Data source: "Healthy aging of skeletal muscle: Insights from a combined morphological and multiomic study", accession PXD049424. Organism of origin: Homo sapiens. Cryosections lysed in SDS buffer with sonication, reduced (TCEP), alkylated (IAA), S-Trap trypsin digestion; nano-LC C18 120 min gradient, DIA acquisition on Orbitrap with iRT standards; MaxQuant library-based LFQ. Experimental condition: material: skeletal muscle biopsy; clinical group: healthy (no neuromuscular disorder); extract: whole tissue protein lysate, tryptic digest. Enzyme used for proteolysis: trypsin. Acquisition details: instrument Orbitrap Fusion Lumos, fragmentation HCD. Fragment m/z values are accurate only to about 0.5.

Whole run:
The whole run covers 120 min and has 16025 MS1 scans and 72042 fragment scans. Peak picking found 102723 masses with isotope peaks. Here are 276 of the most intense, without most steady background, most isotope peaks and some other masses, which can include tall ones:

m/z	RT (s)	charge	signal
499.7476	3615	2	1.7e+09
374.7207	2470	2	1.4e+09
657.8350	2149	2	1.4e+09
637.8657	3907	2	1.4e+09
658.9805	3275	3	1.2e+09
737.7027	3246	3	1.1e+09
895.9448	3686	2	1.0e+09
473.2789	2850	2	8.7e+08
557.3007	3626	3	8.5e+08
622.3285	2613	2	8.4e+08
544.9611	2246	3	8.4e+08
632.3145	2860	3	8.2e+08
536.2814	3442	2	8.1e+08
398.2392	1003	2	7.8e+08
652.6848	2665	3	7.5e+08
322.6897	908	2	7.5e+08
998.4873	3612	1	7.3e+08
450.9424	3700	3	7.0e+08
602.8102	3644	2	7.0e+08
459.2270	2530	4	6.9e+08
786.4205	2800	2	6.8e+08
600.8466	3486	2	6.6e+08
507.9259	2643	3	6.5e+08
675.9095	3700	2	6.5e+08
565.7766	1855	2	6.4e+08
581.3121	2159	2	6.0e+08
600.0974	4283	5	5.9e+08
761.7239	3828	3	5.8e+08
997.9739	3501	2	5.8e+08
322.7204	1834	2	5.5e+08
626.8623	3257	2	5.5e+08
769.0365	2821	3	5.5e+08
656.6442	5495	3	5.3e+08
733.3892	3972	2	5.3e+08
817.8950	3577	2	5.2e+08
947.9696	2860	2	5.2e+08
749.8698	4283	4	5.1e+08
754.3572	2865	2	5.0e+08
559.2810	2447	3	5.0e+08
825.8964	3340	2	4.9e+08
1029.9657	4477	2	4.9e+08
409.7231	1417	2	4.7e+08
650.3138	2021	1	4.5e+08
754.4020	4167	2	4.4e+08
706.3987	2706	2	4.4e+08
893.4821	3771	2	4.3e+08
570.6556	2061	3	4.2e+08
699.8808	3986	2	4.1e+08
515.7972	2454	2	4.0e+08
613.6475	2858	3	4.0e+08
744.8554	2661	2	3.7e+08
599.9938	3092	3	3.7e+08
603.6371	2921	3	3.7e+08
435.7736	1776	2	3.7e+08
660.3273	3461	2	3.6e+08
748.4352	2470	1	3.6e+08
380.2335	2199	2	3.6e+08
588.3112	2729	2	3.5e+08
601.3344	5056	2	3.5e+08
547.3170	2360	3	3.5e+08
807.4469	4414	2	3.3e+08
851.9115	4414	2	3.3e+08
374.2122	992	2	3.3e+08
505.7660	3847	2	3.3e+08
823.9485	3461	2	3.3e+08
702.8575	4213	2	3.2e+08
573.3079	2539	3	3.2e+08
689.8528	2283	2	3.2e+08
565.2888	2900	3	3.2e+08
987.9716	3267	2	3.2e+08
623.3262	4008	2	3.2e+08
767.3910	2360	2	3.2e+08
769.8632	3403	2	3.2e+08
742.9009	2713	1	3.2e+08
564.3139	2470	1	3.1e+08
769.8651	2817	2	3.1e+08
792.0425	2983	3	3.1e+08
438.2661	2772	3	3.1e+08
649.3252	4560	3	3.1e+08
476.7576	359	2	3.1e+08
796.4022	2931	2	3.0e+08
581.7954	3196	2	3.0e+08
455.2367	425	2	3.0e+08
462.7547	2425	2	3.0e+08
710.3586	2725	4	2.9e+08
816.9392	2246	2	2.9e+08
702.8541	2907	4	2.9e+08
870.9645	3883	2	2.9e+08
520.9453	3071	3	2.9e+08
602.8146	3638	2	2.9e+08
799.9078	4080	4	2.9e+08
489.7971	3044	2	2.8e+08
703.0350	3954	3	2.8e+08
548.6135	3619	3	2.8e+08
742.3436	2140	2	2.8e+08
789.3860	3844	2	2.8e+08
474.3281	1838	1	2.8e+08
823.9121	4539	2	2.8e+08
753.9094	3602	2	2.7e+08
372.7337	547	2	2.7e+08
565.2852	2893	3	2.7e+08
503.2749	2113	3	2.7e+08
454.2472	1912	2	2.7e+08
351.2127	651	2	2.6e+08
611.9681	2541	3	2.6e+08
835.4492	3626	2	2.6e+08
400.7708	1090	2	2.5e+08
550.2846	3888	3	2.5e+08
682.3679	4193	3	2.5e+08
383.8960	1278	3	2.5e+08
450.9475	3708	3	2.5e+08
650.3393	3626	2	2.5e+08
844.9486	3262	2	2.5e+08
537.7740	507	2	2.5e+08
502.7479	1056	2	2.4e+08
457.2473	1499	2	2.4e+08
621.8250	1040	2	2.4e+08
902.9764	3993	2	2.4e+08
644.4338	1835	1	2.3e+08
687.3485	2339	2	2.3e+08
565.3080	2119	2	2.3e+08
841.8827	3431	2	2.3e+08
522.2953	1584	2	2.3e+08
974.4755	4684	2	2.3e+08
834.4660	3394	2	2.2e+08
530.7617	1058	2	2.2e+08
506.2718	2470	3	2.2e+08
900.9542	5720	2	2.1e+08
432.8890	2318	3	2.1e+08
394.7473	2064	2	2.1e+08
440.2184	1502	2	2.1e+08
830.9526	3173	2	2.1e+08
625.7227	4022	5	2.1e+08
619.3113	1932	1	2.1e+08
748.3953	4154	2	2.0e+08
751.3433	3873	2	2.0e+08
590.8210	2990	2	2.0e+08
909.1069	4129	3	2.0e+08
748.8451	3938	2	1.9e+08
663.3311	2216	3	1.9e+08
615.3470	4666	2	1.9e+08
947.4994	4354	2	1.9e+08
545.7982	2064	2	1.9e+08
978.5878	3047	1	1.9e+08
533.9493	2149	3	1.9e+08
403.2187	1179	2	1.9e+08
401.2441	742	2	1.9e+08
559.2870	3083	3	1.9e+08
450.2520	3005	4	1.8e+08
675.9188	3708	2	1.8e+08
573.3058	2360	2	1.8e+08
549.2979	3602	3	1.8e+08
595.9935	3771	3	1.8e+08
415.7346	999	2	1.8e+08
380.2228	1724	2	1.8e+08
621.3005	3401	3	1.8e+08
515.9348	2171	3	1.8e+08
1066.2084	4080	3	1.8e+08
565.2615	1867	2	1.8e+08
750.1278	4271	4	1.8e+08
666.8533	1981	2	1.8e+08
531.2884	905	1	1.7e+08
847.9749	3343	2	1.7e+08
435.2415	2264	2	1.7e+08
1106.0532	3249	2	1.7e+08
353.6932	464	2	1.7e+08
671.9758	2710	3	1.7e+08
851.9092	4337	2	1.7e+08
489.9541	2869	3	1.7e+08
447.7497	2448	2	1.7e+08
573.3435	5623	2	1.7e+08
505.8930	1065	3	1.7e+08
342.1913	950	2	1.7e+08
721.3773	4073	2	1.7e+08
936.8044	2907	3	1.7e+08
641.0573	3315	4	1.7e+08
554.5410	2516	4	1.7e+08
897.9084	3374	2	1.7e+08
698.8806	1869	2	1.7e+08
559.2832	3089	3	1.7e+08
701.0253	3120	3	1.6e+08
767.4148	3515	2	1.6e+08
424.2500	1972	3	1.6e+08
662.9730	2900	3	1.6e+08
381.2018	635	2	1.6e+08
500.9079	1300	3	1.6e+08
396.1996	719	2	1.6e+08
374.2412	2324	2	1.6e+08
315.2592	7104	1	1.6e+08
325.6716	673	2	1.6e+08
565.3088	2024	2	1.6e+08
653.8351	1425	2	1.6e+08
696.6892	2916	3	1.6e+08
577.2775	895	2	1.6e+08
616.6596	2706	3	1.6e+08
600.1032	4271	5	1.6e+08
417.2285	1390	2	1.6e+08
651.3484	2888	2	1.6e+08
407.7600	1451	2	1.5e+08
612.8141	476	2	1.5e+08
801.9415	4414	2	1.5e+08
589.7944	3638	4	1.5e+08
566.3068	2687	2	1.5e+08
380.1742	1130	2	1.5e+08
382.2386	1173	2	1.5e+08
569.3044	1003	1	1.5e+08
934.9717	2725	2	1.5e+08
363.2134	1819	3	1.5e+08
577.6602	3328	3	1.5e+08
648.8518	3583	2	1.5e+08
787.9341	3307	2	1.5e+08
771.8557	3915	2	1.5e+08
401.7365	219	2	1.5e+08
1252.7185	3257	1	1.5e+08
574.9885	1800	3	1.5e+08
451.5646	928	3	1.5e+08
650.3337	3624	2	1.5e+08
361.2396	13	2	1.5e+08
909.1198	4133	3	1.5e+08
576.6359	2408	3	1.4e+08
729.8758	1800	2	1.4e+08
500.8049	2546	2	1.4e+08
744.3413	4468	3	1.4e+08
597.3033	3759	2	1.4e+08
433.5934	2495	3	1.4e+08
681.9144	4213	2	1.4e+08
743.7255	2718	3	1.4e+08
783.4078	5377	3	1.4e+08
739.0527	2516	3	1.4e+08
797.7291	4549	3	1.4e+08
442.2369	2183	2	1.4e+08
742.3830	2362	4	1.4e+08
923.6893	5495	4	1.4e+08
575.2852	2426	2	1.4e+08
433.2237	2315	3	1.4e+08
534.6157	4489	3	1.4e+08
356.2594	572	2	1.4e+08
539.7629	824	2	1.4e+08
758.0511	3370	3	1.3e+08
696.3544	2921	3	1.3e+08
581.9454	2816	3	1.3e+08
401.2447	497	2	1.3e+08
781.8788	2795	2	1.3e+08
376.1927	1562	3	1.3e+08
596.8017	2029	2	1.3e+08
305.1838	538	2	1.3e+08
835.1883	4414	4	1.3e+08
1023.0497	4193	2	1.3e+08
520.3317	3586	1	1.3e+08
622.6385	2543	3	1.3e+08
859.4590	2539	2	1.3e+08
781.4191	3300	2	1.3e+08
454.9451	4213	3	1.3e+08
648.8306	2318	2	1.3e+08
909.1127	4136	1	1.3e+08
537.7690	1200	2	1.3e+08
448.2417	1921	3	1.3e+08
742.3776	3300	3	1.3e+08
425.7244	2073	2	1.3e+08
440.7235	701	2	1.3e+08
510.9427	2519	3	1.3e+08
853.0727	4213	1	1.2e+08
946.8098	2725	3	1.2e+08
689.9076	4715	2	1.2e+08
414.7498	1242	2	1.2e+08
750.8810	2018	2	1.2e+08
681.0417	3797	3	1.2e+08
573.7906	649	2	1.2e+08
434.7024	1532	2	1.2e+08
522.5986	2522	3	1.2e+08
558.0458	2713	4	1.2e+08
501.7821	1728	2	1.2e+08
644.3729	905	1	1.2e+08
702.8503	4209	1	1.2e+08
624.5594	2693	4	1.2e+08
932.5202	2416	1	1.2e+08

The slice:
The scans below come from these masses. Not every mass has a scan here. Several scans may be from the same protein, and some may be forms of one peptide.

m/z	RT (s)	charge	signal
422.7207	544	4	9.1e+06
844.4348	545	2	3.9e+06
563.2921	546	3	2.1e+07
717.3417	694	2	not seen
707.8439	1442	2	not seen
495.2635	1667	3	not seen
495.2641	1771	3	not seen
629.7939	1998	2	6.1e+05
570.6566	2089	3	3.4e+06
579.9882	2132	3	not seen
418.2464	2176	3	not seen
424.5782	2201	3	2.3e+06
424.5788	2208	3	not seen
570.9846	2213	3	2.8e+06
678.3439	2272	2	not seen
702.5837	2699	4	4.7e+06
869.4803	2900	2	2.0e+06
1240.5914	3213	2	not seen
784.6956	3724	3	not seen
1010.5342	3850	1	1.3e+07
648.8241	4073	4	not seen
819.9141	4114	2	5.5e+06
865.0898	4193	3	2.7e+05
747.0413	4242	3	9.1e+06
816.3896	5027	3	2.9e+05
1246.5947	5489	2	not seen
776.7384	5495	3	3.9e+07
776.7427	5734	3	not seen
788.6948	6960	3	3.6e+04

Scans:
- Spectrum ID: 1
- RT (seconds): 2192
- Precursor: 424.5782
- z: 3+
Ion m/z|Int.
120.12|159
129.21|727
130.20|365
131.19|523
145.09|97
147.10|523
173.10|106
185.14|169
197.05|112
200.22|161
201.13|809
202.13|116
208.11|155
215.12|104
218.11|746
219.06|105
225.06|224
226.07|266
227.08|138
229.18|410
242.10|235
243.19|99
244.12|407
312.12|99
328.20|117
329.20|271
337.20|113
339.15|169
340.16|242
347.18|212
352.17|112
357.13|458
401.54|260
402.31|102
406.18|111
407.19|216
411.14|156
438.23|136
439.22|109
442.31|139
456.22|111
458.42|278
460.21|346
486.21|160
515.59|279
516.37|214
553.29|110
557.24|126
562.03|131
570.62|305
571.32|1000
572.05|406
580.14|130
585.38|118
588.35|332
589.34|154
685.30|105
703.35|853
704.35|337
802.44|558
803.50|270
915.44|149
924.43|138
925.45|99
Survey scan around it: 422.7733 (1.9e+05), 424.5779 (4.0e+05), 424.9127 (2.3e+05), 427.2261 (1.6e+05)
Interpretation: LQDLVDKLQ(+0.98)AK (98%)
Source protein: Myosin-2 (MYH2, Q9UKX2) (or a close relative)
Fragment assignments: 147.10 is y1+; 218.11 is y2+; 347.18 is y3+; 460.21 is y4+; 588.35 is y5+; 703.35 is y6+; 352.17 is y6++; 802.44 is y7+; 915.44 is y8+; 458.42 is y8++; 242.10 is b2+; 357.13 is b3+; 407.19 is b7++; 201.13 is y2-NH3+; 225.06 is b2-NH3+; 339.15 is b3-H2O+; 329.20 is a3+ or y3-H2O+; 589.34 is y5+ isotope; 704.35 is y6+ isotope; 803.50 is y7+ isotope

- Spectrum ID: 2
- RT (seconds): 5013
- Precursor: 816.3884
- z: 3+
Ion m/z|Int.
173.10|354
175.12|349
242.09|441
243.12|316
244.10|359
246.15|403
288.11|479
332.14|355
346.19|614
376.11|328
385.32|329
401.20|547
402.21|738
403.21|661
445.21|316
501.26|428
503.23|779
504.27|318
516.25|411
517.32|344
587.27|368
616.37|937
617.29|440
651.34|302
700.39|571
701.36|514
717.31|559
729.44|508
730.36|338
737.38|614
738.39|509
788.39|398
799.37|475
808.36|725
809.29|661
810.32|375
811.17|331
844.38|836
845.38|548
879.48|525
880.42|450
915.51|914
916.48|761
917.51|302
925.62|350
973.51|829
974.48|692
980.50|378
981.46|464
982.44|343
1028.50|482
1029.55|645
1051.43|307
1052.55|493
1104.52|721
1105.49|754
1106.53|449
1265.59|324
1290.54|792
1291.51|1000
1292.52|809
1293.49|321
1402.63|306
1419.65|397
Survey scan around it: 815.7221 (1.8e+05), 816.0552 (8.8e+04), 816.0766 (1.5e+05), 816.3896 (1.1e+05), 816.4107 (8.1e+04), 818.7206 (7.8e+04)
Interpretation: KLETDISQMQ(-17.03)GEMEDILQEAR (50%); else KLETDISQ(-17.03)MQGEMEDILQEAR (25%)
The site of the modification is ambiguous.
Source protein: Myosin-2 (MYH2, Q9UKX2), if the peptide is right
Fragment assignments (best match): 175.12 is y1+; 246.15 is y2+; 503.23 is y4+; 616.37 is y5+; 729.44 is y6+; 844.38 is y7+; 973.51 is y8+; 1104.52 is y9+; 1290.54 is y11+; 242.09 is b2+; 587.27 is b5+; 700.39 is b6+; 915.51 is b8+; 504.27 is y4+ isotope; 845.38 is y7+ isotope

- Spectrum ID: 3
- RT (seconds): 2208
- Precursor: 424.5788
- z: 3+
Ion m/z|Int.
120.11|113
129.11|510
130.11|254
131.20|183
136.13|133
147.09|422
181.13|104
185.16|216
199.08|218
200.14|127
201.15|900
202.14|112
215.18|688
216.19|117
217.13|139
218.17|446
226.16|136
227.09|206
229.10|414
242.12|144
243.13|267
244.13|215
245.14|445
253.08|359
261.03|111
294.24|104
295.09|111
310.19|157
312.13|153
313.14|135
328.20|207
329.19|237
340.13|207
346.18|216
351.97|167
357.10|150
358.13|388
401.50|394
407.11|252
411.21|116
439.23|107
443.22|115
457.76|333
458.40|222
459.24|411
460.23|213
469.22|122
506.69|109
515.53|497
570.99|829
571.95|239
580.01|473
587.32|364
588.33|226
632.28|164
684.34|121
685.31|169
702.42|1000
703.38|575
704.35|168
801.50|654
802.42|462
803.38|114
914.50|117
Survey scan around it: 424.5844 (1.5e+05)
The same precursor as scan 1 and at about the same time. A modification may sit on another residue here, which would move the fragments between the two sites. Shared peaks include that scan's y1+, y2+ and y6++.
Interpretation: LQ(+0.98)DLVDKLQAK (98%)
Source protein: Myosin-2 (MYH2, Q9UKX2) (or a close relative)
Fragment assignments: 147.09 is y1+; 218.17 is y2+; 346.18 is y3+; 459.24 is y4+; 587.32 is y5+; 294.24 is y5++; 702.42 is y6+; 351.97 is y6++; 801.50 is y7+; 401.50 is y7++; 914.50 is y8+; 457.76 is y8++; 515.53 is y9++; 580.01 is y10++; 243.13 is b2+; 358.13 is b3+; 685.31 is b6+; 129.11 is y1-H2O+; 328.20 is y3-H2O+; 329.19 is y3-NH3+; 340.13 is b3-H2O+; 215.18 is a2+; 443.22 is a4+; 703.38 is y6+ isotope

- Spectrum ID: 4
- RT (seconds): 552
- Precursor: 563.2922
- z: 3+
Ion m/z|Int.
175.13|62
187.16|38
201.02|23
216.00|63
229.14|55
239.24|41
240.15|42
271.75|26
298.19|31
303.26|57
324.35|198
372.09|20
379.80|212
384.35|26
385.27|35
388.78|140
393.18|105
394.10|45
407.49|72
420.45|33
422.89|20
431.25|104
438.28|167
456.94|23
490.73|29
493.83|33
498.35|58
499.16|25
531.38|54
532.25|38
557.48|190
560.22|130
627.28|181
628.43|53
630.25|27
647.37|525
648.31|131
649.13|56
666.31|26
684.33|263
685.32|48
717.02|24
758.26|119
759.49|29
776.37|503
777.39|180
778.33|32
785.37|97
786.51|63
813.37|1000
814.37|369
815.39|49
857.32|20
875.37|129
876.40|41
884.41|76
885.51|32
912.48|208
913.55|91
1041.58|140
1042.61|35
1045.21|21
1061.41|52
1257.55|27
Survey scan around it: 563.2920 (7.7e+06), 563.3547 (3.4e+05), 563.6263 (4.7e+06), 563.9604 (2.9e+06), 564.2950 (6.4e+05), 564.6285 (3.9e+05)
Interpretation: VRELEGEVESEQKR (99%)
Source protein: Myosin-2 (MYH2, Q9UKX2) (or a close relative)
Fragment assignments: 175.13 is y1+; 303.26 is y2+; 431.25 is y3+; 560.22 is y4+; 647.37 is y5+; 324.35 is y5++; 776.37 is y6+; 388.78 is y6++; 875.37 is y7+; 438.28 is y7++; 1061.41 is y9+; 531.38 is y9++; 717.02 is y12++; 385.27 is b3+; 498.35 is b4+; 627.28 is b5+; 684.33 is b6+; 813.37 is b7+; 912.48 is b8+; 456.94 is b8++; 1041.58 is b9+; 1257.55 is b11+; 630.25 is y5-NH3+; 758.26 is y6-H2O+; 666.31 is b6-H2O+; 557.48 is precursor-H2O+++; 499.16 is b4+ isotope; 628.43 is b5+ isotope; 648.31 is y5+ isotope; 685.32 is b6+ isotope; 777.39 is y6+ isotope; 814.37 is b7+ isotope; 876.40 is y7+ isotope; 913.55 is b8+ isotope; 1042.61 is b9+ isotope

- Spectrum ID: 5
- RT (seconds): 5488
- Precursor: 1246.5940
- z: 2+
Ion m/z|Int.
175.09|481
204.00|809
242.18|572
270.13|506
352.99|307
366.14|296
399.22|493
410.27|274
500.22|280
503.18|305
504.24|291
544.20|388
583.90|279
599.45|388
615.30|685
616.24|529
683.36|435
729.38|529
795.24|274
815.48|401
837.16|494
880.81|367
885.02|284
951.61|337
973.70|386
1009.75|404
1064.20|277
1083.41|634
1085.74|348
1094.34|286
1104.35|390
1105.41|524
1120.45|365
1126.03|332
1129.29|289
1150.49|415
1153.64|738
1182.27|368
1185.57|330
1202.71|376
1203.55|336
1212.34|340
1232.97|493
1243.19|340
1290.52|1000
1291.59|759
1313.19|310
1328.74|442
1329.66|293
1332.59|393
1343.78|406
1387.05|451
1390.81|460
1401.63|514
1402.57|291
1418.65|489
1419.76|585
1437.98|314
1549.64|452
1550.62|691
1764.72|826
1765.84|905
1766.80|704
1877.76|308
Interpretation: (+27.99)-KLETDISQMQGEMEDILQEAR (55%); else K(+27.99)LETDISQMQGEMEDILQEAR (30%)
The site of the modification is ambiguous.
Source protein: Myosin-2 (MYH2, Q9UKX2)
Fragment assignments (best match): 175.09 is y1+; 503.18 is y4+; 729.38 is y6+; 1104.35 is y9+; 1290.52 is y11+; 1418.65 is y12+; 1549.64 is y13+; 1764.72 is y15+; 1877.76 is y16+; 270.13 is b2+; 399.22 is b3+; 500.22 is b4+; 615.30 is b5+; 815.48 is b7+; 242.18 is a2+; 1291.59 is y11+ isotope; 1765.84 is y15+ isotope

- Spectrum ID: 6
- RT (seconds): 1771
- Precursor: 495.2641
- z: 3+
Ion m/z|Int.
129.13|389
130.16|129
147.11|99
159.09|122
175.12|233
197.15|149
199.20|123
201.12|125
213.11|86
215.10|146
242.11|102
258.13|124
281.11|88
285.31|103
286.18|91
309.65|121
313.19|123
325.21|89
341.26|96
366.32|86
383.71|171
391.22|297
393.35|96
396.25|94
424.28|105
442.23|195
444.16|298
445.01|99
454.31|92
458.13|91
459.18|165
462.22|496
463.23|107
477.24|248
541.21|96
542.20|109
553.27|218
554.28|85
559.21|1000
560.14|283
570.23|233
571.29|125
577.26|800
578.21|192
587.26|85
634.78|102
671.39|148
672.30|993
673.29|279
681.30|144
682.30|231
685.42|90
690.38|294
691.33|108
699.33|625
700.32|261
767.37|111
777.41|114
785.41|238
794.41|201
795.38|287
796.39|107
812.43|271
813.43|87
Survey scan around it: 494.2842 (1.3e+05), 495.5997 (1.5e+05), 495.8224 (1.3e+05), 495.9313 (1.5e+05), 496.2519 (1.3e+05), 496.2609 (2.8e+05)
Interpretation: KIAEQELLD(-18.01)ASER (90%)
Source protein: Myosin-2 (MYH2, Q9UKX2) (or a close relative)
Fragment assignments: 175.12 is y1+; 391.22 is y3+; 462.22 is y4+; 559.21 is y5+; 672.30 is y6+; 785.41 is y7+; 393.35 is y7++; 242.11 is b2+; 313.19 is b3+; 442.23 is b4+; 570.23 is b5+; 699.33 is b6+; 812.43 is b7+; 444.16 is y4-H2O+; 541.21 is y5-H2O+; 542.20 is y5-NH3+; 577.26 is y10-H2O++; 424.28 is b4-H2O+; 553.27 is b5-NH3+; 681.30 is b6-H2O+; 794.41 is b7-H2O+; 445.01 is y4-H2O+ isotope; 554.28 is b5-NH3+ isotope; 560.14 is y5+ isotope; 673.29 is y6+ isotope; 700.32 is b6+ isotope; 813.43 is b7+ isotope

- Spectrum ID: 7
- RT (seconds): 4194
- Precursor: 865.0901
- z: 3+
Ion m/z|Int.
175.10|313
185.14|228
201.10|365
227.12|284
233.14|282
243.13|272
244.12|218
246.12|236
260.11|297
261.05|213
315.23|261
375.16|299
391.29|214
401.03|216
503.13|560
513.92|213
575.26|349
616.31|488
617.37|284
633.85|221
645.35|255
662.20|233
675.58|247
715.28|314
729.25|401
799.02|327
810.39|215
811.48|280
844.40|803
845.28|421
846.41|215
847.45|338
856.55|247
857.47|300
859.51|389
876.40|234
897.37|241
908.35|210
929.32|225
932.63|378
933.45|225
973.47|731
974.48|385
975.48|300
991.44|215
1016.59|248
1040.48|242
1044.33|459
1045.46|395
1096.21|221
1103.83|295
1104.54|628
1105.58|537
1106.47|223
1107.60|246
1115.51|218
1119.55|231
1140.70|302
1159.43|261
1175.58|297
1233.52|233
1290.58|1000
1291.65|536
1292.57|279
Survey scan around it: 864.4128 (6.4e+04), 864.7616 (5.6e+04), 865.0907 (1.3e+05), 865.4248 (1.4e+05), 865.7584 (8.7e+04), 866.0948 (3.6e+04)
Interpretation: KKLETDISQMQGEMEDILQEAR isolated at M+1 (50%); else KKLETDISQ(+0.98)MQGEMEDILQEAR (35%)
The 1 Da shift has two readings: isotope or deamidation.
Source protein: Myosin-2 (MYH2, Q9UKX2)
Fragment assignments (best match): 175.10 is y1+; 246.12 is y2+; 375.16 is y3+; 503.13 is y4+; 616.31 is y5+; 729.25 is y6+; 844.40 is y7+; 973.47 is y8+; 1104.54 is y9+; 1233.52 is y10+; 1290.58 is y11+; 715.28 is b6+; 932.63 is b16++; 811.48 is b7-NH3+; 897.37 is b8-H2O+; 810.39 is b14++ or b7-H2O+; 845.28 is y7+ isotope; 974.48 is y8+ isotope; 1105.58 is y9+ isotope; 1291.65 is y11+ isotope

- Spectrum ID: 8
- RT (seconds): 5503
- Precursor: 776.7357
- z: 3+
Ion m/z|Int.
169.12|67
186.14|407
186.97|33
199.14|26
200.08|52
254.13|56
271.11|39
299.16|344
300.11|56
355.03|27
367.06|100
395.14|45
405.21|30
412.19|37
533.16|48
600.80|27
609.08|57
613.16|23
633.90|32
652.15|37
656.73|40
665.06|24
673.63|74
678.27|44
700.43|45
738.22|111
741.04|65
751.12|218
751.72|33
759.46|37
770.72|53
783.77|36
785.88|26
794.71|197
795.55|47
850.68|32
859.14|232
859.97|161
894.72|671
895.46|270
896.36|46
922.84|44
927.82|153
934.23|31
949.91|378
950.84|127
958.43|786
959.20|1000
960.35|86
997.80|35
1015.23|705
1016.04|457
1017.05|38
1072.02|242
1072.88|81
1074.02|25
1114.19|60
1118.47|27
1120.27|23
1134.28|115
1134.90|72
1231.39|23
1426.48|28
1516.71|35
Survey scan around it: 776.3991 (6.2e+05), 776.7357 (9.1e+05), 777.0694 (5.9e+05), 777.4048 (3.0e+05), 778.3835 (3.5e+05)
Interpretation: ANLLQ(+0.98)AEIEELRATLEQTER (75%); else ANLLQAEIEELRATLEQ(+0.98)TER (10%)
The site of the modification is ambiguous.
Source protein: Myosin-2 (MYH2, Q9UKX2) (or a close relative)
Fragment assignments (best match): 405.21 is y3+; 533.16 is y4+; 609.08 is y10++; 673.63 is y11++; 738.22 is y12++; 794.71 is y13++; 859.14 is y14++; 894.72 is y15++; 959.20 is y16++; 1015.23 is y17++; 1072.02 is y18++; 186.14 is b2+; 299.16 is b3+; 412.19 is b4+; 949.91 is y16-H2O++; 169.12 is b2-NH3+; 395.14 is b4-NH3+

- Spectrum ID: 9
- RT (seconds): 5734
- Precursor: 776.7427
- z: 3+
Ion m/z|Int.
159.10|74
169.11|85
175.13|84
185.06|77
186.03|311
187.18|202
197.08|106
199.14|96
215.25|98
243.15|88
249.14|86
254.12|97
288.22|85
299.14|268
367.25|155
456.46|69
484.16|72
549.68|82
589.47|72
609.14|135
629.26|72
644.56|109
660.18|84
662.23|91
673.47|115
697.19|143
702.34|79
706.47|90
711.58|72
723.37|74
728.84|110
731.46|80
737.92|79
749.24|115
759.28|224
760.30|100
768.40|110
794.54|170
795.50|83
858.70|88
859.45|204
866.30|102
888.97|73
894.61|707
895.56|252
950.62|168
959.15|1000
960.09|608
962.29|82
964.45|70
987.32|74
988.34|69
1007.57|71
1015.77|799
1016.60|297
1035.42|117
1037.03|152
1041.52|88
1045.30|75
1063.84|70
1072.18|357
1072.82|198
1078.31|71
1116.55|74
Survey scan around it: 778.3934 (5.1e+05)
Interpretation: ANLLQ(+0.98)AEIEELRATLEQTER (85%)
Source protein: Myosin-2 (MYH2, Q9UKX2) (or a close relative)
Fragment assignments: 175.13 is y1+; 662.23 is y5+; 609.14 is y10++; 673.47 is y11++; 737.92 is y12++; 794.54 is y13++; 894.61 is y15++; 959.15 is y16++; 1015.77 is y17++; 1072.18 is y18++; 186.03 is b2+; 299.14 is b3+; 169.11 is b2-NH3+; 723.37 is b7-H2O+; 768.40 is b14-H2O++

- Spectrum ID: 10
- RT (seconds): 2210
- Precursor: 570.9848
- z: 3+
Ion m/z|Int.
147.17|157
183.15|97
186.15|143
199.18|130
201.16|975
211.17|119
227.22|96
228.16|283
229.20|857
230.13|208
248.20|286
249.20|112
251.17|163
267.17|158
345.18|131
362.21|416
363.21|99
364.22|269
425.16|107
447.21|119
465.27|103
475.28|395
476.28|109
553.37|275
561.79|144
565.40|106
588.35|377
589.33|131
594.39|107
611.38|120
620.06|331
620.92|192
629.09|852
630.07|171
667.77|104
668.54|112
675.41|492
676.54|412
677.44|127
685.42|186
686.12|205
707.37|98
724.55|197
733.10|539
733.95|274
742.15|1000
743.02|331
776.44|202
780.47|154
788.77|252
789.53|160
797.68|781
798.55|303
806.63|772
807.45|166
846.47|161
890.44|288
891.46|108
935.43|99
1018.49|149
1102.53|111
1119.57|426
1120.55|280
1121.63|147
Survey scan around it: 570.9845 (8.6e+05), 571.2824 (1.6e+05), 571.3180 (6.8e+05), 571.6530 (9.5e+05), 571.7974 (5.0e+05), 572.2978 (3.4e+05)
Interpretation: VQ(+0.98)LLHTQNTSLINTK (75%); else VQLLHTQ(+0.98)NTSLINTK (15%); else VQLLHTQN(+0.98)TSLINTK (10%)
The site of the modification is ambiguous.
Source protein: Myosin-2 (MYH2, Q9UKX2) (or a close relative)
Fragment assignments (best match): 147.17 is y1+; 248.20 is y2+; 362.21 is y3+; 475.28 is y4+; 588.35 is y5+; 675.41 is y6+; 776.44 is y7+; 890.44 is y8+; 1119.57 is y10+; 629.09 is y11++; 685.42 is y12++; 742.15 is y13++; 806.63 is y14++; 229.20 is b2+; 935.43 is b8+; 345.18 is y3-NH3+; 1102.53 is y10-NH3+; 211.17 is b2-H2O+; 553.37 is b10-H2O++; 201.16 is a2+; 1018.49 is y9+ or b9-H2O+; 363.21 is y3+ isotope; 476.28 is y4+ isotope; 589.33 is y5+ isotope; 891.46 is y8+ isotope; 1120.55 is y10+ isotope

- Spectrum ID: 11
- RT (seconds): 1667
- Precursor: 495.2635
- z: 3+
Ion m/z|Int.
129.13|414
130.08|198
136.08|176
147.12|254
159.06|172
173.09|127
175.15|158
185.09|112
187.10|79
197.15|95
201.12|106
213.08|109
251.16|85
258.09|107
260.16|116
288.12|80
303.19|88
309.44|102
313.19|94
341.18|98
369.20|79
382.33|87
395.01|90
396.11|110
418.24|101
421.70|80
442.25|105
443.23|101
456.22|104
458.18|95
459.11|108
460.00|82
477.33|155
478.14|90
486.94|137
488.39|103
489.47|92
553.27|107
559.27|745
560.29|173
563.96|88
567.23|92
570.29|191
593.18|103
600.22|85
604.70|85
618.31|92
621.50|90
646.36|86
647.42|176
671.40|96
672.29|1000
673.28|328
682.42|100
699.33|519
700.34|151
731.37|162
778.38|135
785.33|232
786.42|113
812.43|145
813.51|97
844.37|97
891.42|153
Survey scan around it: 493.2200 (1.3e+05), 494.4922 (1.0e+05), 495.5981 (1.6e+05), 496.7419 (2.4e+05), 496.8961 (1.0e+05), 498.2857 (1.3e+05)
Interpretation: KIAEQELLD(-18.01)ASER (30%); else KIAEQELLDASE(-18.01)R (30%); else KIAEQELLDAS(-18.01)ER (30%)
The site of the modification is ambiguous.
Source protein: Myosin-2 (MYH2, Q9UKX2) (or a close relative)
Fragment assignments (best match): 175.15 is y1+; 559.27 is y5+; 672.29 is y6+; 785.33 is y7+; 458.18 is y8++; 313.19 is b3+; 442.25 is b4+; 570.29 is b5+; 699.33 is b6+; 812.43 is b7+; 187.10 is y3-H2O++; 553.27 is b5-NH3+; 560.29 is y5+ isotope; 673.28 is y6+ isotope; 700.34 is b6+ isotope; 786.42 is y7+ isotope; 813.51 is b7+ isotope

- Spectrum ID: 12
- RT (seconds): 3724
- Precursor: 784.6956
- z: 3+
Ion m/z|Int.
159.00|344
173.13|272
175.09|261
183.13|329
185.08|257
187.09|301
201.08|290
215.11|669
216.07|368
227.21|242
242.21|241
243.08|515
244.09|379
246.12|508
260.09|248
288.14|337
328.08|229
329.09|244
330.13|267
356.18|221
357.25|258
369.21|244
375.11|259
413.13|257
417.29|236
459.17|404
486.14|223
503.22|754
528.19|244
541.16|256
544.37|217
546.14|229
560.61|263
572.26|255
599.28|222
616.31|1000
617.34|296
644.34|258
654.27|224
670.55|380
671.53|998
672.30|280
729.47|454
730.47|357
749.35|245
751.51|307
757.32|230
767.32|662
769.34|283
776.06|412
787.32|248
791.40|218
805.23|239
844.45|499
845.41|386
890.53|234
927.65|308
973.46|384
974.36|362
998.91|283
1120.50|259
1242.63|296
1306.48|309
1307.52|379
Interpretation: LETDISQMQGEM(+15.99)EDILQEAR (95%)
Source protein: Myosin-2 (MYH2, Q9UKX2)
Fragment assignments: 175.09 is y1+; 246.12 is y2+; 375.11 is y3+; 503.22 is y4+; 616.31 is y5+; 729.47 is y6+; 844.45 is y7+; 973.46 is y8+; 1120.50 is y9+; 1306.48 is y11+; 654.27 is y11++; 243.08 is b2+; 459.17 is b4+; 572.26 is b5+; 330.13 is b6++; 787.32 is b7+; 357.25 is y3-H2O+; 486.14 is y4-NH3+; 599.28 is y5-NH3+; 769.34 is b7-H2O+; 215.11 is a2+; 617.34 is y5+ isotope

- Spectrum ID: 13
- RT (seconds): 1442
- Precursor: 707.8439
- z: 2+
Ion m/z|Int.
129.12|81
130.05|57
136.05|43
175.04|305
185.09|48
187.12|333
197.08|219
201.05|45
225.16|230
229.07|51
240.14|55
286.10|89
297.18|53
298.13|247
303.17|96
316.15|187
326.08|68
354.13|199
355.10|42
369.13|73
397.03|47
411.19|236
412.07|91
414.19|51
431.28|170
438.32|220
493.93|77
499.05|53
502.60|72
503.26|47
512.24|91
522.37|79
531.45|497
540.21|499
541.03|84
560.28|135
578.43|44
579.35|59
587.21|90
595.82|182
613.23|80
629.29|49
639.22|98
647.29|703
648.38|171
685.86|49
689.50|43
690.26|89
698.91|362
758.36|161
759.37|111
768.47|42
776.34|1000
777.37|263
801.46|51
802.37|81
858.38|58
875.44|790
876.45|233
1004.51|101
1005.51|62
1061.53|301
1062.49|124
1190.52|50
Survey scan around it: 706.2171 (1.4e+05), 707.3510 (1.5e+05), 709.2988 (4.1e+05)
Interpretation: no peptide assigned

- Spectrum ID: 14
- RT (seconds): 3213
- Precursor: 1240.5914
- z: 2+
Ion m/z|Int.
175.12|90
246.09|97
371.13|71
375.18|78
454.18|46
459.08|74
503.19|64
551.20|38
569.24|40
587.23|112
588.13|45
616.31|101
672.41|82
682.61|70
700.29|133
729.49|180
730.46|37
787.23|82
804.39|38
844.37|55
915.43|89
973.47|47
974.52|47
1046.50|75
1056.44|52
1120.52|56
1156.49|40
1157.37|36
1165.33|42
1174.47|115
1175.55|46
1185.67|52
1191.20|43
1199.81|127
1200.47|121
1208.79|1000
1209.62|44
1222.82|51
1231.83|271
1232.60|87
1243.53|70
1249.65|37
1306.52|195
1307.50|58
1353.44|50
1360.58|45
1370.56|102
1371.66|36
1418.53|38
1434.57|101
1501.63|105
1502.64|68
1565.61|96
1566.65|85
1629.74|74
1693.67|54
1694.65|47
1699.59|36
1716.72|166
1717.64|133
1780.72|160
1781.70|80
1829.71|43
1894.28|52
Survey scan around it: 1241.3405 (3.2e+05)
Compared with scan 12, this peptide measures about 128.10 Da heavier. Recurring here: that scan's y3+, y4+, y5+, y6+, y7+, y8+, y9+ and y11+. Moved by the same mass: scan 12's b2+ to 371.13 (b3+ here), b4+ to 587.23 (b5+ here), b5+ to 700.29 (b6+ here), b7+ to 915.43 (b8+ here).
Interpretation: KLETDISQMQGEM(+15.99)EDILQEAR (99%)
Source protein: Myosin-2 (MYH2, Q9UKX2)
Fragment assignments: 175.12 is y1+; 246.09 is y2+; 375.18 is y3+; 503.19 is y4+; 616.31 is y5+; 729.49 is y6+; 844.37 is y7+; 973.47 is y8+; 1120.52 is y9+; 1249.65 is y10+; 1306.52 is y11+; 1434.57 is y12+; 1565.61 is y13+; 1693.67 is y14+; 1780.72 is y15+; 371.13 is b3+; 587.23 is b5+; 700.29 is b6+; 787.23 is b7+; 915.43 is b8+; 1046.50 is b9+; 1174.47 is b10+; 1360.58 is b12+; 454.18 is b4-H2O+; 569.24 is b5-H2O+; 1156.49 is b10-H2O+; 672.41 is a6+; 1231.83 is precursor-H2O++; 588.13 is b5+ isotope; 730.46 is y6+ isotope; 1157.37 is b10-H2O+ isotope; 1175.55 is b10+ isotope; 1307.50 is y11+ isotope; 1566.65 is y13+ isotope; 1694.65 is y14+ isotope; 1781.70 is y15+ isotope

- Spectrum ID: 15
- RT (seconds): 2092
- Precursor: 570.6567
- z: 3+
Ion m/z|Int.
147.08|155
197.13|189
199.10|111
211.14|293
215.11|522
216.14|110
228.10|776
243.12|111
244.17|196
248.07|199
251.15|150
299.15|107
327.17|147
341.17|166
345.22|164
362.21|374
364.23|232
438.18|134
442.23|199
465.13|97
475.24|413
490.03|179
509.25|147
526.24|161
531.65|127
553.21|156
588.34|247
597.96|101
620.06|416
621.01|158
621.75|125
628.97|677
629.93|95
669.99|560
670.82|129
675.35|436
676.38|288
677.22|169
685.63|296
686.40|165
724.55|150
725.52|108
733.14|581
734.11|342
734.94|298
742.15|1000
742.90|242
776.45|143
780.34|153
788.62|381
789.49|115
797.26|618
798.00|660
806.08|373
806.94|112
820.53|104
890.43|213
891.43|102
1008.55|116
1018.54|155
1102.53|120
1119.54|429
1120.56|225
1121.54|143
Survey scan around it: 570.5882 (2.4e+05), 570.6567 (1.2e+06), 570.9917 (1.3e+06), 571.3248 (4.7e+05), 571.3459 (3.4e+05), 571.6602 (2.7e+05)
Interpretation: VQLLHTQNTSLINTK (99%)
Source protein: Myosin-2 (MYH2, Q9UKX2) (or a close relative)
Fragment assignments: 147.08 is y1+; 248.07 is y2+; 362.21 is y3+; 475.24 is y4+; 588.34 is y5+; 675.35 is y6+; 776.45 is y7+; 890.43 is y8+; 1018.54 is y9+; 1119.54 is y10+; 628.97 is y11++; 685.63 is y12++; 742.15 is y13++; 806.08 is y14++; 228.10 is b2+; 341.17 is b3+; 820.53 is b7+; 1102.53 is y10-NH3+; 891.43 is y8+ isotope; 1120.56 is y10+ isotope

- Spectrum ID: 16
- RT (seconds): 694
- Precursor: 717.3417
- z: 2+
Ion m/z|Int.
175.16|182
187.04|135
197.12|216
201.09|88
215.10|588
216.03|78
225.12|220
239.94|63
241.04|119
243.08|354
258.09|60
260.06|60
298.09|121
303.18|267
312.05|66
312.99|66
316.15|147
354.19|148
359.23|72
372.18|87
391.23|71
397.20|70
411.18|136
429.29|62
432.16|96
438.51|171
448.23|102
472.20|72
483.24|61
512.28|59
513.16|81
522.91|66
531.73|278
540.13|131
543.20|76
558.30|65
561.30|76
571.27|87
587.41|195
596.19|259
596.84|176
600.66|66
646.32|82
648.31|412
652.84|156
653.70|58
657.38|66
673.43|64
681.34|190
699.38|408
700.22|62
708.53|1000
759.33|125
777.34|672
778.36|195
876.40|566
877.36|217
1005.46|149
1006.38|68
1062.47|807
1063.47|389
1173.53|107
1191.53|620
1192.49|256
Against scan 4, this peptide measures about 254.19 Da lighter. The peaks in common include scan 4's y1+, y2+ and y9++.
Interpretation: ELEGEVESEQ(+0.98)KR (99%)
Source protein: Myosin-2 (MYH2, Q9UKX2) (or a close relative)
Fragment assignments: 175.16 is y1+; 303.18 is y2+; 432.16 is y3+; 561.30 is y4+; 648.31 is y5+; 777.34 is y6+; 876.40 is y7+; 1005.46 is y8+; 1062.47 is y9+; 531.73 is y9++; 1191.53 is y10+; 596.19 is y10++; 652.84 is y11++; 243.08 is b2+; 372.18 is b3+; 429.29 is b4+; 558.30 is b5+; 657.38 is b6+; 543.20 is y4-H2O+; 759.33 is y6-H2O+; 522.91 is y9-H2O++; 1173.53 is y10-H2O+; 587.41 is y10-H2O++; 225.12 is b2-H2O+; 354.19 is b3-H2O+; 411.18 is b4-H2O+; 540.13 is b5-H2O+; 215.10 is a2+; 708.53 is precursor-H2O++; 778.36 is y6+ isotope; 877.36 is y7+ isotope; 1006.38 is y8+ isotope; 1063.47 is y9+ isotope; 1192.49 is y10+ isotope

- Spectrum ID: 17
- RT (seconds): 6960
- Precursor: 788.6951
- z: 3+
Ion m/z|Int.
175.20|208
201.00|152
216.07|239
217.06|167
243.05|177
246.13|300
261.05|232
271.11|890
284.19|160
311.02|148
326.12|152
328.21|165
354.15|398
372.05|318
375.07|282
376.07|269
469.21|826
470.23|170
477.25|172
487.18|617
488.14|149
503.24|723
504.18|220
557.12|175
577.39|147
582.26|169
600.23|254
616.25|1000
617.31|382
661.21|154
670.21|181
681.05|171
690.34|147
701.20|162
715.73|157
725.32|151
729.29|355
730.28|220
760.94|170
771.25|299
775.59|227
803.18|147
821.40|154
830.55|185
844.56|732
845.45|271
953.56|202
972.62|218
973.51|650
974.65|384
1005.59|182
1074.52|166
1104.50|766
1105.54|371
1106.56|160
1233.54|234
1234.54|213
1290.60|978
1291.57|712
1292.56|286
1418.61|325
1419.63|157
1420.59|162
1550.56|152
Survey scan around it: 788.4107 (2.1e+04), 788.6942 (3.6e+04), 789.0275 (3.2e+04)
Compared with scan 12, this peptide measures about 12.00 Da heavier. Recurring here: scan 12's y1+, y2+, y3+, y4+, y5+, y6+, y7+ and y8+.
Interpretation: (+27.99)-LETDISQMQGEMEDILQEAR (85%)
Source protein: Myosin-2 (MYH2, Q9UKX2)
Fragment assignments: 175.20 is y1+; 246.13 is y2+; 375.07 is y3+; 503.24 is y4+; 616.25 is y5+; 729.29 is y6+; 844.56 is y7+; 973.51 is y8+; 1104.50 is y9+; 1233.54 is y10+; 1290.60 is y11+; 1418.61 is y12+; 775.59 is y13++; 271.11 is b2+; 372.05 is b3+; 487.18 is b4+; 600.23 is b5+; 1074.52 is b9+; 760.94 is b13++; 830.55 is y14-H2O++; 354.15 is b3-H2O+; 469.21 is b4-H2O+; 582.26 is b5-H2O+; 470.23 is b4-H2O+ isotope; 488.14 is b4+ isotope; 504.18 is y4+ isotope; 730.28 is y6+ isotope; 845.45 is y7+ isotope; 974.65 is y8+ isotope; 1105.54 is y9+ isotope; 1234.54 is y10+ isotope; 1291.57 is y11+ isotope; 1419.63 is y12+ isotope

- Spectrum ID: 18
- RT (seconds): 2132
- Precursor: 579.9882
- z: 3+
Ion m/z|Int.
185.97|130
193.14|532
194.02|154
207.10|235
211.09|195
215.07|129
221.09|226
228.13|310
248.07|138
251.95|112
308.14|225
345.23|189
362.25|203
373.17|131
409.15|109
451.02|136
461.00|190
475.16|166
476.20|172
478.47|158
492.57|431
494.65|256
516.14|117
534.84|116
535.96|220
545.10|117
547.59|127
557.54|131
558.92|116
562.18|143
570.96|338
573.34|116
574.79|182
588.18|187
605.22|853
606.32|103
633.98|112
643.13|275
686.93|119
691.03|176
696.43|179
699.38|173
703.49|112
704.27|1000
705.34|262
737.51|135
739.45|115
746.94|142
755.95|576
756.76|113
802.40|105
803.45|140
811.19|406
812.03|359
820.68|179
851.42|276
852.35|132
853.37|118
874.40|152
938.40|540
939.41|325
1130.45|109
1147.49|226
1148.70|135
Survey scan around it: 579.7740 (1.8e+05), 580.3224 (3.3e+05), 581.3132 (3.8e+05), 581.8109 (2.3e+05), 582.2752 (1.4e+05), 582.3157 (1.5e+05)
Against scan 15, the neutral mass is about 27.99 Da heavier. Shared peaks include scan 15's b2+, y2+, y3+, y4+ and y5+. Shifted by that mass, divided by the ion's charge: that scan's y6+ to 703.49, y10+ to 1147.49, y11++ to 643.13, y12++ to 699.38, y13++ to 755.95.
Interpretation: VQLLHTQNTS(+27.99)LINTK (80%); else VQLLHTQNT(+27.99)SLINTK (5%)
The site of the modification is ambiguous.
Source protein: Myosin-2 (MYH2, Q9UKX2) (or a close relative)
Fragment assignments (best match): 248.07 is y2+; 362.25 is y3+; 475.16 is y4+; 588.18 is y5+; 703.49 is y6+; 1147.49 is y10+; 643.13 is y11++; 699.38 is y12++; 755.95 is y13++; 228.13 is b2+; 345.23 is y3-NH3+; 211.09 is b2-NH3+; 573.34 is b5-H2O+

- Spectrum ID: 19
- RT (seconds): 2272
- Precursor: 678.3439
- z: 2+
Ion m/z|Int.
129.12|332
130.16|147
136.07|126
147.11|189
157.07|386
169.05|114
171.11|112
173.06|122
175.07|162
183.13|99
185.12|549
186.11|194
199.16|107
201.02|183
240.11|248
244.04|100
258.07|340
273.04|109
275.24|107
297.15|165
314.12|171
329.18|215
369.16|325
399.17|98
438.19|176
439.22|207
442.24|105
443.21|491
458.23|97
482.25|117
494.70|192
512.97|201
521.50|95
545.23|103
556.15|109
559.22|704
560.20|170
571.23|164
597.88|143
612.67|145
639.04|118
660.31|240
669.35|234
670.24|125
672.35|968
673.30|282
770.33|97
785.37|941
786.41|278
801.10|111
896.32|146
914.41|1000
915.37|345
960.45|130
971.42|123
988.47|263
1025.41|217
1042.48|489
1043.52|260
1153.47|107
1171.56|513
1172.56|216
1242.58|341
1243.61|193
Compared with scan 6, the neutral mass is about 128.10 Da lighter. Shared peaks include scan 6's y1+, y5+, y6+ and y7+. Shifted by that mass: that scan's b3+ to 185.12 (b2+ here), b4+ to 314.12 (b3+ here), b5+ to 442.24 (b4+ here), b6+ to 571.23 (b5+ here).
Interpretation: IAEQELLD(-18.01)ASER (50%); else IAEQELLDASE(-18.01)R (20%); else IAEQELLDAS(-18.01)ER (20%)
The site of the modification is ambiguous.
Source protein: Myosin-2 (MYH2, Q9UKX2) (or a close relative)
Fragment assignments (best match): 175.07 is y1+; 559.22 is y5+; 672.35 is y6+; 785.37 is y7+; 914.41 is y8+; 1042.48 is y9+; 1171.56 is y10+; 1242.58 is y11+; 185.12 is b2+; 314.12 is b3+; 442.24 is b4+; 571.23 is b5+; 157.07 is a2+; 669.35 is precursor-H2O++; 560.20 is y5+ isotope; 673.30 is y6+ isotope; 786.41 is y7+ isotope; 915.37 is y8+ isotope; 1043.52 is y9+ isotope; 1172.56 is y10+ isotope; 1243.61 is y11+ isotope

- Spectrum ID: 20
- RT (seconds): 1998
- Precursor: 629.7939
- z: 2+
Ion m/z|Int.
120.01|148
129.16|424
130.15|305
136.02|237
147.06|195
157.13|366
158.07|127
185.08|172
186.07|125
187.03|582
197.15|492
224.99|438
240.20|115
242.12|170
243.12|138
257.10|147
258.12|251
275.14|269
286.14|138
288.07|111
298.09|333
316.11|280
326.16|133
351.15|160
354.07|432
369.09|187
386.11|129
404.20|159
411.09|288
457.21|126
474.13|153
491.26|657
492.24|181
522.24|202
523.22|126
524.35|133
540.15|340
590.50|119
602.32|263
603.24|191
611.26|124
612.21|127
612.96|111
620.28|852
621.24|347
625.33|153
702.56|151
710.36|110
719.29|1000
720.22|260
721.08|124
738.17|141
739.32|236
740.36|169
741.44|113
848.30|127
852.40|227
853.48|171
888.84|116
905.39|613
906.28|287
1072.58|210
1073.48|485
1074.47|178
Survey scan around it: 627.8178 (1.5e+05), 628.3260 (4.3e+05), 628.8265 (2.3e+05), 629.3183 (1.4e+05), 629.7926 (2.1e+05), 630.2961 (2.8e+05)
Interpretation: ELE(-18.01)GEVESEQK (55%); else E(-18.01)LEGEVESEQK (30%)
The site of the modification is ambiguous.
Source protein: Myosin-2 (MYH2, Q9UKX2) (or a close relative)
Fragment assignments (best match): 147.06 is y1+; 275.14 is y2+; 404.20 is y3+; 491.26 is y4+; 620.28 is y5+; 719.29 is y6+; 848.30 is y7+; 905.39 is y8+; 243.12 is b2+; 354.07 is b3+; 411.09 is b4+; 540.15 is b5+; 257.10 is y2-H2O+; 258.12 is y2-NH3+; 386.11 is y3-H2O+; 474.13 is y4-NH3+; 224.99 is b2-H2O+; 522.24 is b5-H2O+; 326.16 is a3+; 611.26 is a6+; 492.24 is y4+ isotope; 720.22 is y6+ isotope; 906.28 is y8+ isotope

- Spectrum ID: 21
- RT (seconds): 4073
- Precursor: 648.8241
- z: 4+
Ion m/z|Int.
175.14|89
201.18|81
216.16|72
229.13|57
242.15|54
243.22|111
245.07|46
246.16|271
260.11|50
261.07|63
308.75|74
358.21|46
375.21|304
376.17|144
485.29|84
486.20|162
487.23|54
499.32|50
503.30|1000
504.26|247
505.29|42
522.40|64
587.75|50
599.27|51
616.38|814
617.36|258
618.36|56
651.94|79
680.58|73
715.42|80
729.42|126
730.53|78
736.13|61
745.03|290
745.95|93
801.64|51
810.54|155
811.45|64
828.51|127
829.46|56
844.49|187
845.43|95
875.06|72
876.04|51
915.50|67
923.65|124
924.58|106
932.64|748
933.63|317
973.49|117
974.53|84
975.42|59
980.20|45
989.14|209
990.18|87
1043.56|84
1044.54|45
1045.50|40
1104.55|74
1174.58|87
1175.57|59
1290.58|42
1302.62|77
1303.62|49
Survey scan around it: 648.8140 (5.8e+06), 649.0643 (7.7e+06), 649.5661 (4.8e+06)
Relative to scan 14, the neutral mass is about 112.10 Da heavier. Shared peaks include that scan's y1+, y2+, y3+, y4+, y5+, y6+, y7+ and y8+.
Interpretation: KKLETDISQMQGEMEDILQEAR (99%)
Source protein: Myosin-2 (MYH2, Q9UKX2)
Fragment assignments: 175.14 is y1+; 246.16 is y2+; 375.21 is y3+; 503.30 is y4+; 616.38 is y5+; 308.75 is y5++; 729.42 is y6+; 844.49 is y7+; 973.49 is y8+; 1104.55 is y9+; 1290.58 is y11+; 499.32 is b4+; 715.42 is b6+; 828.51 is b7+; 915.50 is b8+; 1043.56 is b9+; 522.40 is b9++; 1174.58 is b10+; 587.75 is b10++; 1302.62 is b11+; 651.94 is b11++; 680.58 is b12++; 745.03 is b13++; 875.06 is b15++; 932.64 is b16++; 989.14 is b17++; 485.29 is y4-H2O+; 486.20 is y4-NH3+; 599.27 is y5-NH3+; 923.65 is b16-H2O++; 810.54 is b14++ or b7-H2O+; 504.26 is y4+ isotope; 617.36 is y5+ isotope; 730.53 is y6+ isotope; 829.46 is b7+ isotope; 845.43 is y7+ isotope; 974.53 is y8+ isotope; 1044.54 is b9+ isotope; 1175.57 is b10+ isotope; 1303.62 is b11+ isotope

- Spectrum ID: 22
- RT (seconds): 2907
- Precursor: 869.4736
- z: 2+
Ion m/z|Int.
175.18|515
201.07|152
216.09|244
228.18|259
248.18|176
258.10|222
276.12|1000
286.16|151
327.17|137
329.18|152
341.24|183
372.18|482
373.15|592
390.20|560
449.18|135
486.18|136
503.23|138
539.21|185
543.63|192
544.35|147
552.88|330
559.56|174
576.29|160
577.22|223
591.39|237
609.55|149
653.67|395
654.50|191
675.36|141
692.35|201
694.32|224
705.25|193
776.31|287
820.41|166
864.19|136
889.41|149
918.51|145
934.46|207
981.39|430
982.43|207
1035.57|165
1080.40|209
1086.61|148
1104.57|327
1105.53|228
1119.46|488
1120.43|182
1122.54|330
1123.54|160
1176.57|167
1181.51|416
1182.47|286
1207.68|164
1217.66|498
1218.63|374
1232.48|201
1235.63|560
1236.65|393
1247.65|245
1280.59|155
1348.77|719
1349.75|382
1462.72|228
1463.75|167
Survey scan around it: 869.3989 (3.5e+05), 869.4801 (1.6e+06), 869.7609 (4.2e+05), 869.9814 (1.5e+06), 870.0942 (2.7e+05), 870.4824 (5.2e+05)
Compared with scan 15, this peptide measures about 27.98 Da heavier. The peaks in common include that scan's b2+, b3+ and b7+. Moved by the same mass: that scan's y1+ to 175.18, y2+ to 276.12, y3+ to 390.20, y4+ to 503.23, y8+ to 918.51.
Interpretation: VQLLHTQNTSLINTK(+27.99) (90%)
Source protein: Myosin-2 (MYH2, Q9UKX2) (or a close relative)
Fragment assignments: 175.18 is y1+; 276.12 is y2+; 390.20 is y3+; 503.23 is y4+; 918.51 is y8+; 228.18 is b2+; 341.24 is b3+; 591.39 is b5+; 692.35 is b6+; 820.41 is b7+; 934.46 is b8+; 1035.57 is b9+; 1122.54 is b10+; 1235.63 is b11+; 1348.77 is b12+; 1462.72 is b13+; 258.10 is y2-H2O+; 372.18 is y3-H2O+; 373.15 is y3-NH3+; 486.18 is y4-NH3+; 675.36 is b6-NH3+; 1104.57 is b10-H2O+; 1217.66 is b11-H2O+; 1207.68 is a11+; 1123.54 is b10+ isotope; 1218.63 is b11-H2O+ isotope; 1236.65 is b11+ isotope; 1349.75 is b12+ isotope; 1463.75 is b13+ isotope

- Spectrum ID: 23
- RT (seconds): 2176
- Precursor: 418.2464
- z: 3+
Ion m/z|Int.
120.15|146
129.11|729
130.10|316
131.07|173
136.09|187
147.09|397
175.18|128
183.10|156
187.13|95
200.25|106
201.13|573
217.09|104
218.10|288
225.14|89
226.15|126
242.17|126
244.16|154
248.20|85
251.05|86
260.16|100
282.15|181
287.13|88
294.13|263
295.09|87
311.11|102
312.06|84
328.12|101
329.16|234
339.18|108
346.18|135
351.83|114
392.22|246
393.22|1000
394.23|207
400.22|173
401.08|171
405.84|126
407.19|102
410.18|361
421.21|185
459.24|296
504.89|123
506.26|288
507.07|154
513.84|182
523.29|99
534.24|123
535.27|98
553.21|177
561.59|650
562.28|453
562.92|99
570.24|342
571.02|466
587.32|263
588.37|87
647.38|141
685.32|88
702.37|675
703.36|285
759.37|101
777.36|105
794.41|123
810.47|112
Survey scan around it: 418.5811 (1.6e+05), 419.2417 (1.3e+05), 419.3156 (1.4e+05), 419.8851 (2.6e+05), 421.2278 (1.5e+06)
Compared with scan 1, the neutral mass is about 19.00 Da lighter. Recurring here: that scan's b2+, y1+, y2+ and y6++.
Interpretation: LQD(-18.01)LVDKLQAK (90%)
Source protein: Myosin-2 (MYH2, Q9UKX2) (or a close relative)
Fragment assignments: 147.09 is y1+; 218.10 is y2+; 346.18 is y3+; 459.24 is y4+; 587.32 is y5+; 294.13 is y5++; 702.37 is y6+; 351.83 is y6++; 506.26 is y9++; 570.24 is y10++; 242.17 is b2+; 339.18 is b3+; 794.41 is b7+; 129.11 is y1-H2O+; 201.13 is y2-NH3+; 328.12 is y3-H2O+; 329.16 is y3-NH3+; 311.11 is a3+; 588.37 is y5+ isotope; 703.36 is y6+ isotope

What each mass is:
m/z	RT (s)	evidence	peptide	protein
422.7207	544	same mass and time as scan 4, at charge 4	VRELEGEVESEQKR	MYH2 (or a close relative)
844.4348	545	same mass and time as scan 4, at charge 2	VRELEGEVESEQKR	MYH2 (or a close relative)
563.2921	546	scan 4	VRELEGEVESEQKR	MYH2 (or a close relative)
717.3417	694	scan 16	ELEGEVESEQ(+0.98)KR	MYH2 (or a close relative)
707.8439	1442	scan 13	not assigned	-
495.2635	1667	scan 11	KIAEQELLD(-18.01)ASER (site uncertain)	MYH2 (or a close relative)
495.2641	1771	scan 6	KIAEQELLD(-18.01)ASER	MYH2 (or a close relative)
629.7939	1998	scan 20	ELE(-18.01)GEVESEQK (site uncertain)	MYH2 (or a close relative)
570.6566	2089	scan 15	VQLLHTQNTSLINTK	MYH2 (or a close relative)
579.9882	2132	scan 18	VQLLHTQNTS(+27.99)LINTK (site uncertain)	MYH2 (or a close relative)
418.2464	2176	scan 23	LQD(-18.01)LVDKLQAK	MYH2 (or a close relative)
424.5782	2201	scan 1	LQDLVDKLQ(+0.98)AK	MYH2 (or a close relative)
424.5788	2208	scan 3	LQ(+0.98)DLVDKLQAK	MYH2 (or a close relative)
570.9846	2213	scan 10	VQ(+0.98)LLHTQNTSLINTK (site uncertain)	MYH2 (or a close relative)
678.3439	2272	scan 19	IAEQELLD(-18.01)ASER (site uncertain)	MYH2 (or a close relative)
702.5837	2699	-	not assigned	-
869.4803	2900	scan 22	VQLLHTQNTSLINTK(+27.99)	MYH2 (or a close relative)
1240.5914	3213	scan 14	KLETDISQMQGEM(+15.99)EDILQEAR	MYH2
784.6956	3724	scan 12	LETDISQMQGEM(+15.99)EDILQEAR	MYH2
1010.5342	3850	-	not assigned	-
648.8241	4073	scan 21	KKLETDISQMQGEMEDILQEAR	MYH2
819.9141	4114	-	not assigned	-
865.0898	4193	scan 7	KKLETDISQMQGEMEDILQEAR isolated at M+1 (uncertain)	MYH2
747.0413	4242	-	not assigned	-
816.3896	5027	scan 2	KLETDISQMQ(-17.03)GEMEDILQEAR (only a guess)	MYH2, if the peptide is right
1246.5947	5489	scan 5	(+27.99)-KLETDISQMQGEMEDILQEAR (site uncertain)	MYH2
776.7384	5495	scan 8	ANLLQ(+0.98)AEIEELRATLEQTER (site uncertain)	MYH2 (or a close relative)
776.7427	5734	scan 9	ANLLQ(+0.98)AEIEELRATLEQTER	MYH2 (or a close relative)
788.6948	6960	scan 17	(+27.99)-LETDISQMQGEMEDILQEAR	MYH2

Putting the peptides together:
- Scans 1, 3, 4, 5, 6, 7, 8, 9, 10, 11, 12, 14, 15, 16, 17, 18, 19, 20, 21, 22 and 23: 11 peptides of Myosin-2 (MYH2, Q9UKX2). These scans cover residues 1684-1703, 1706-1755, 1825-1838 and 1870-1880 of its 1941 residues. 8 of the peptides could also come from a close relative. Scan 2 may belong here too.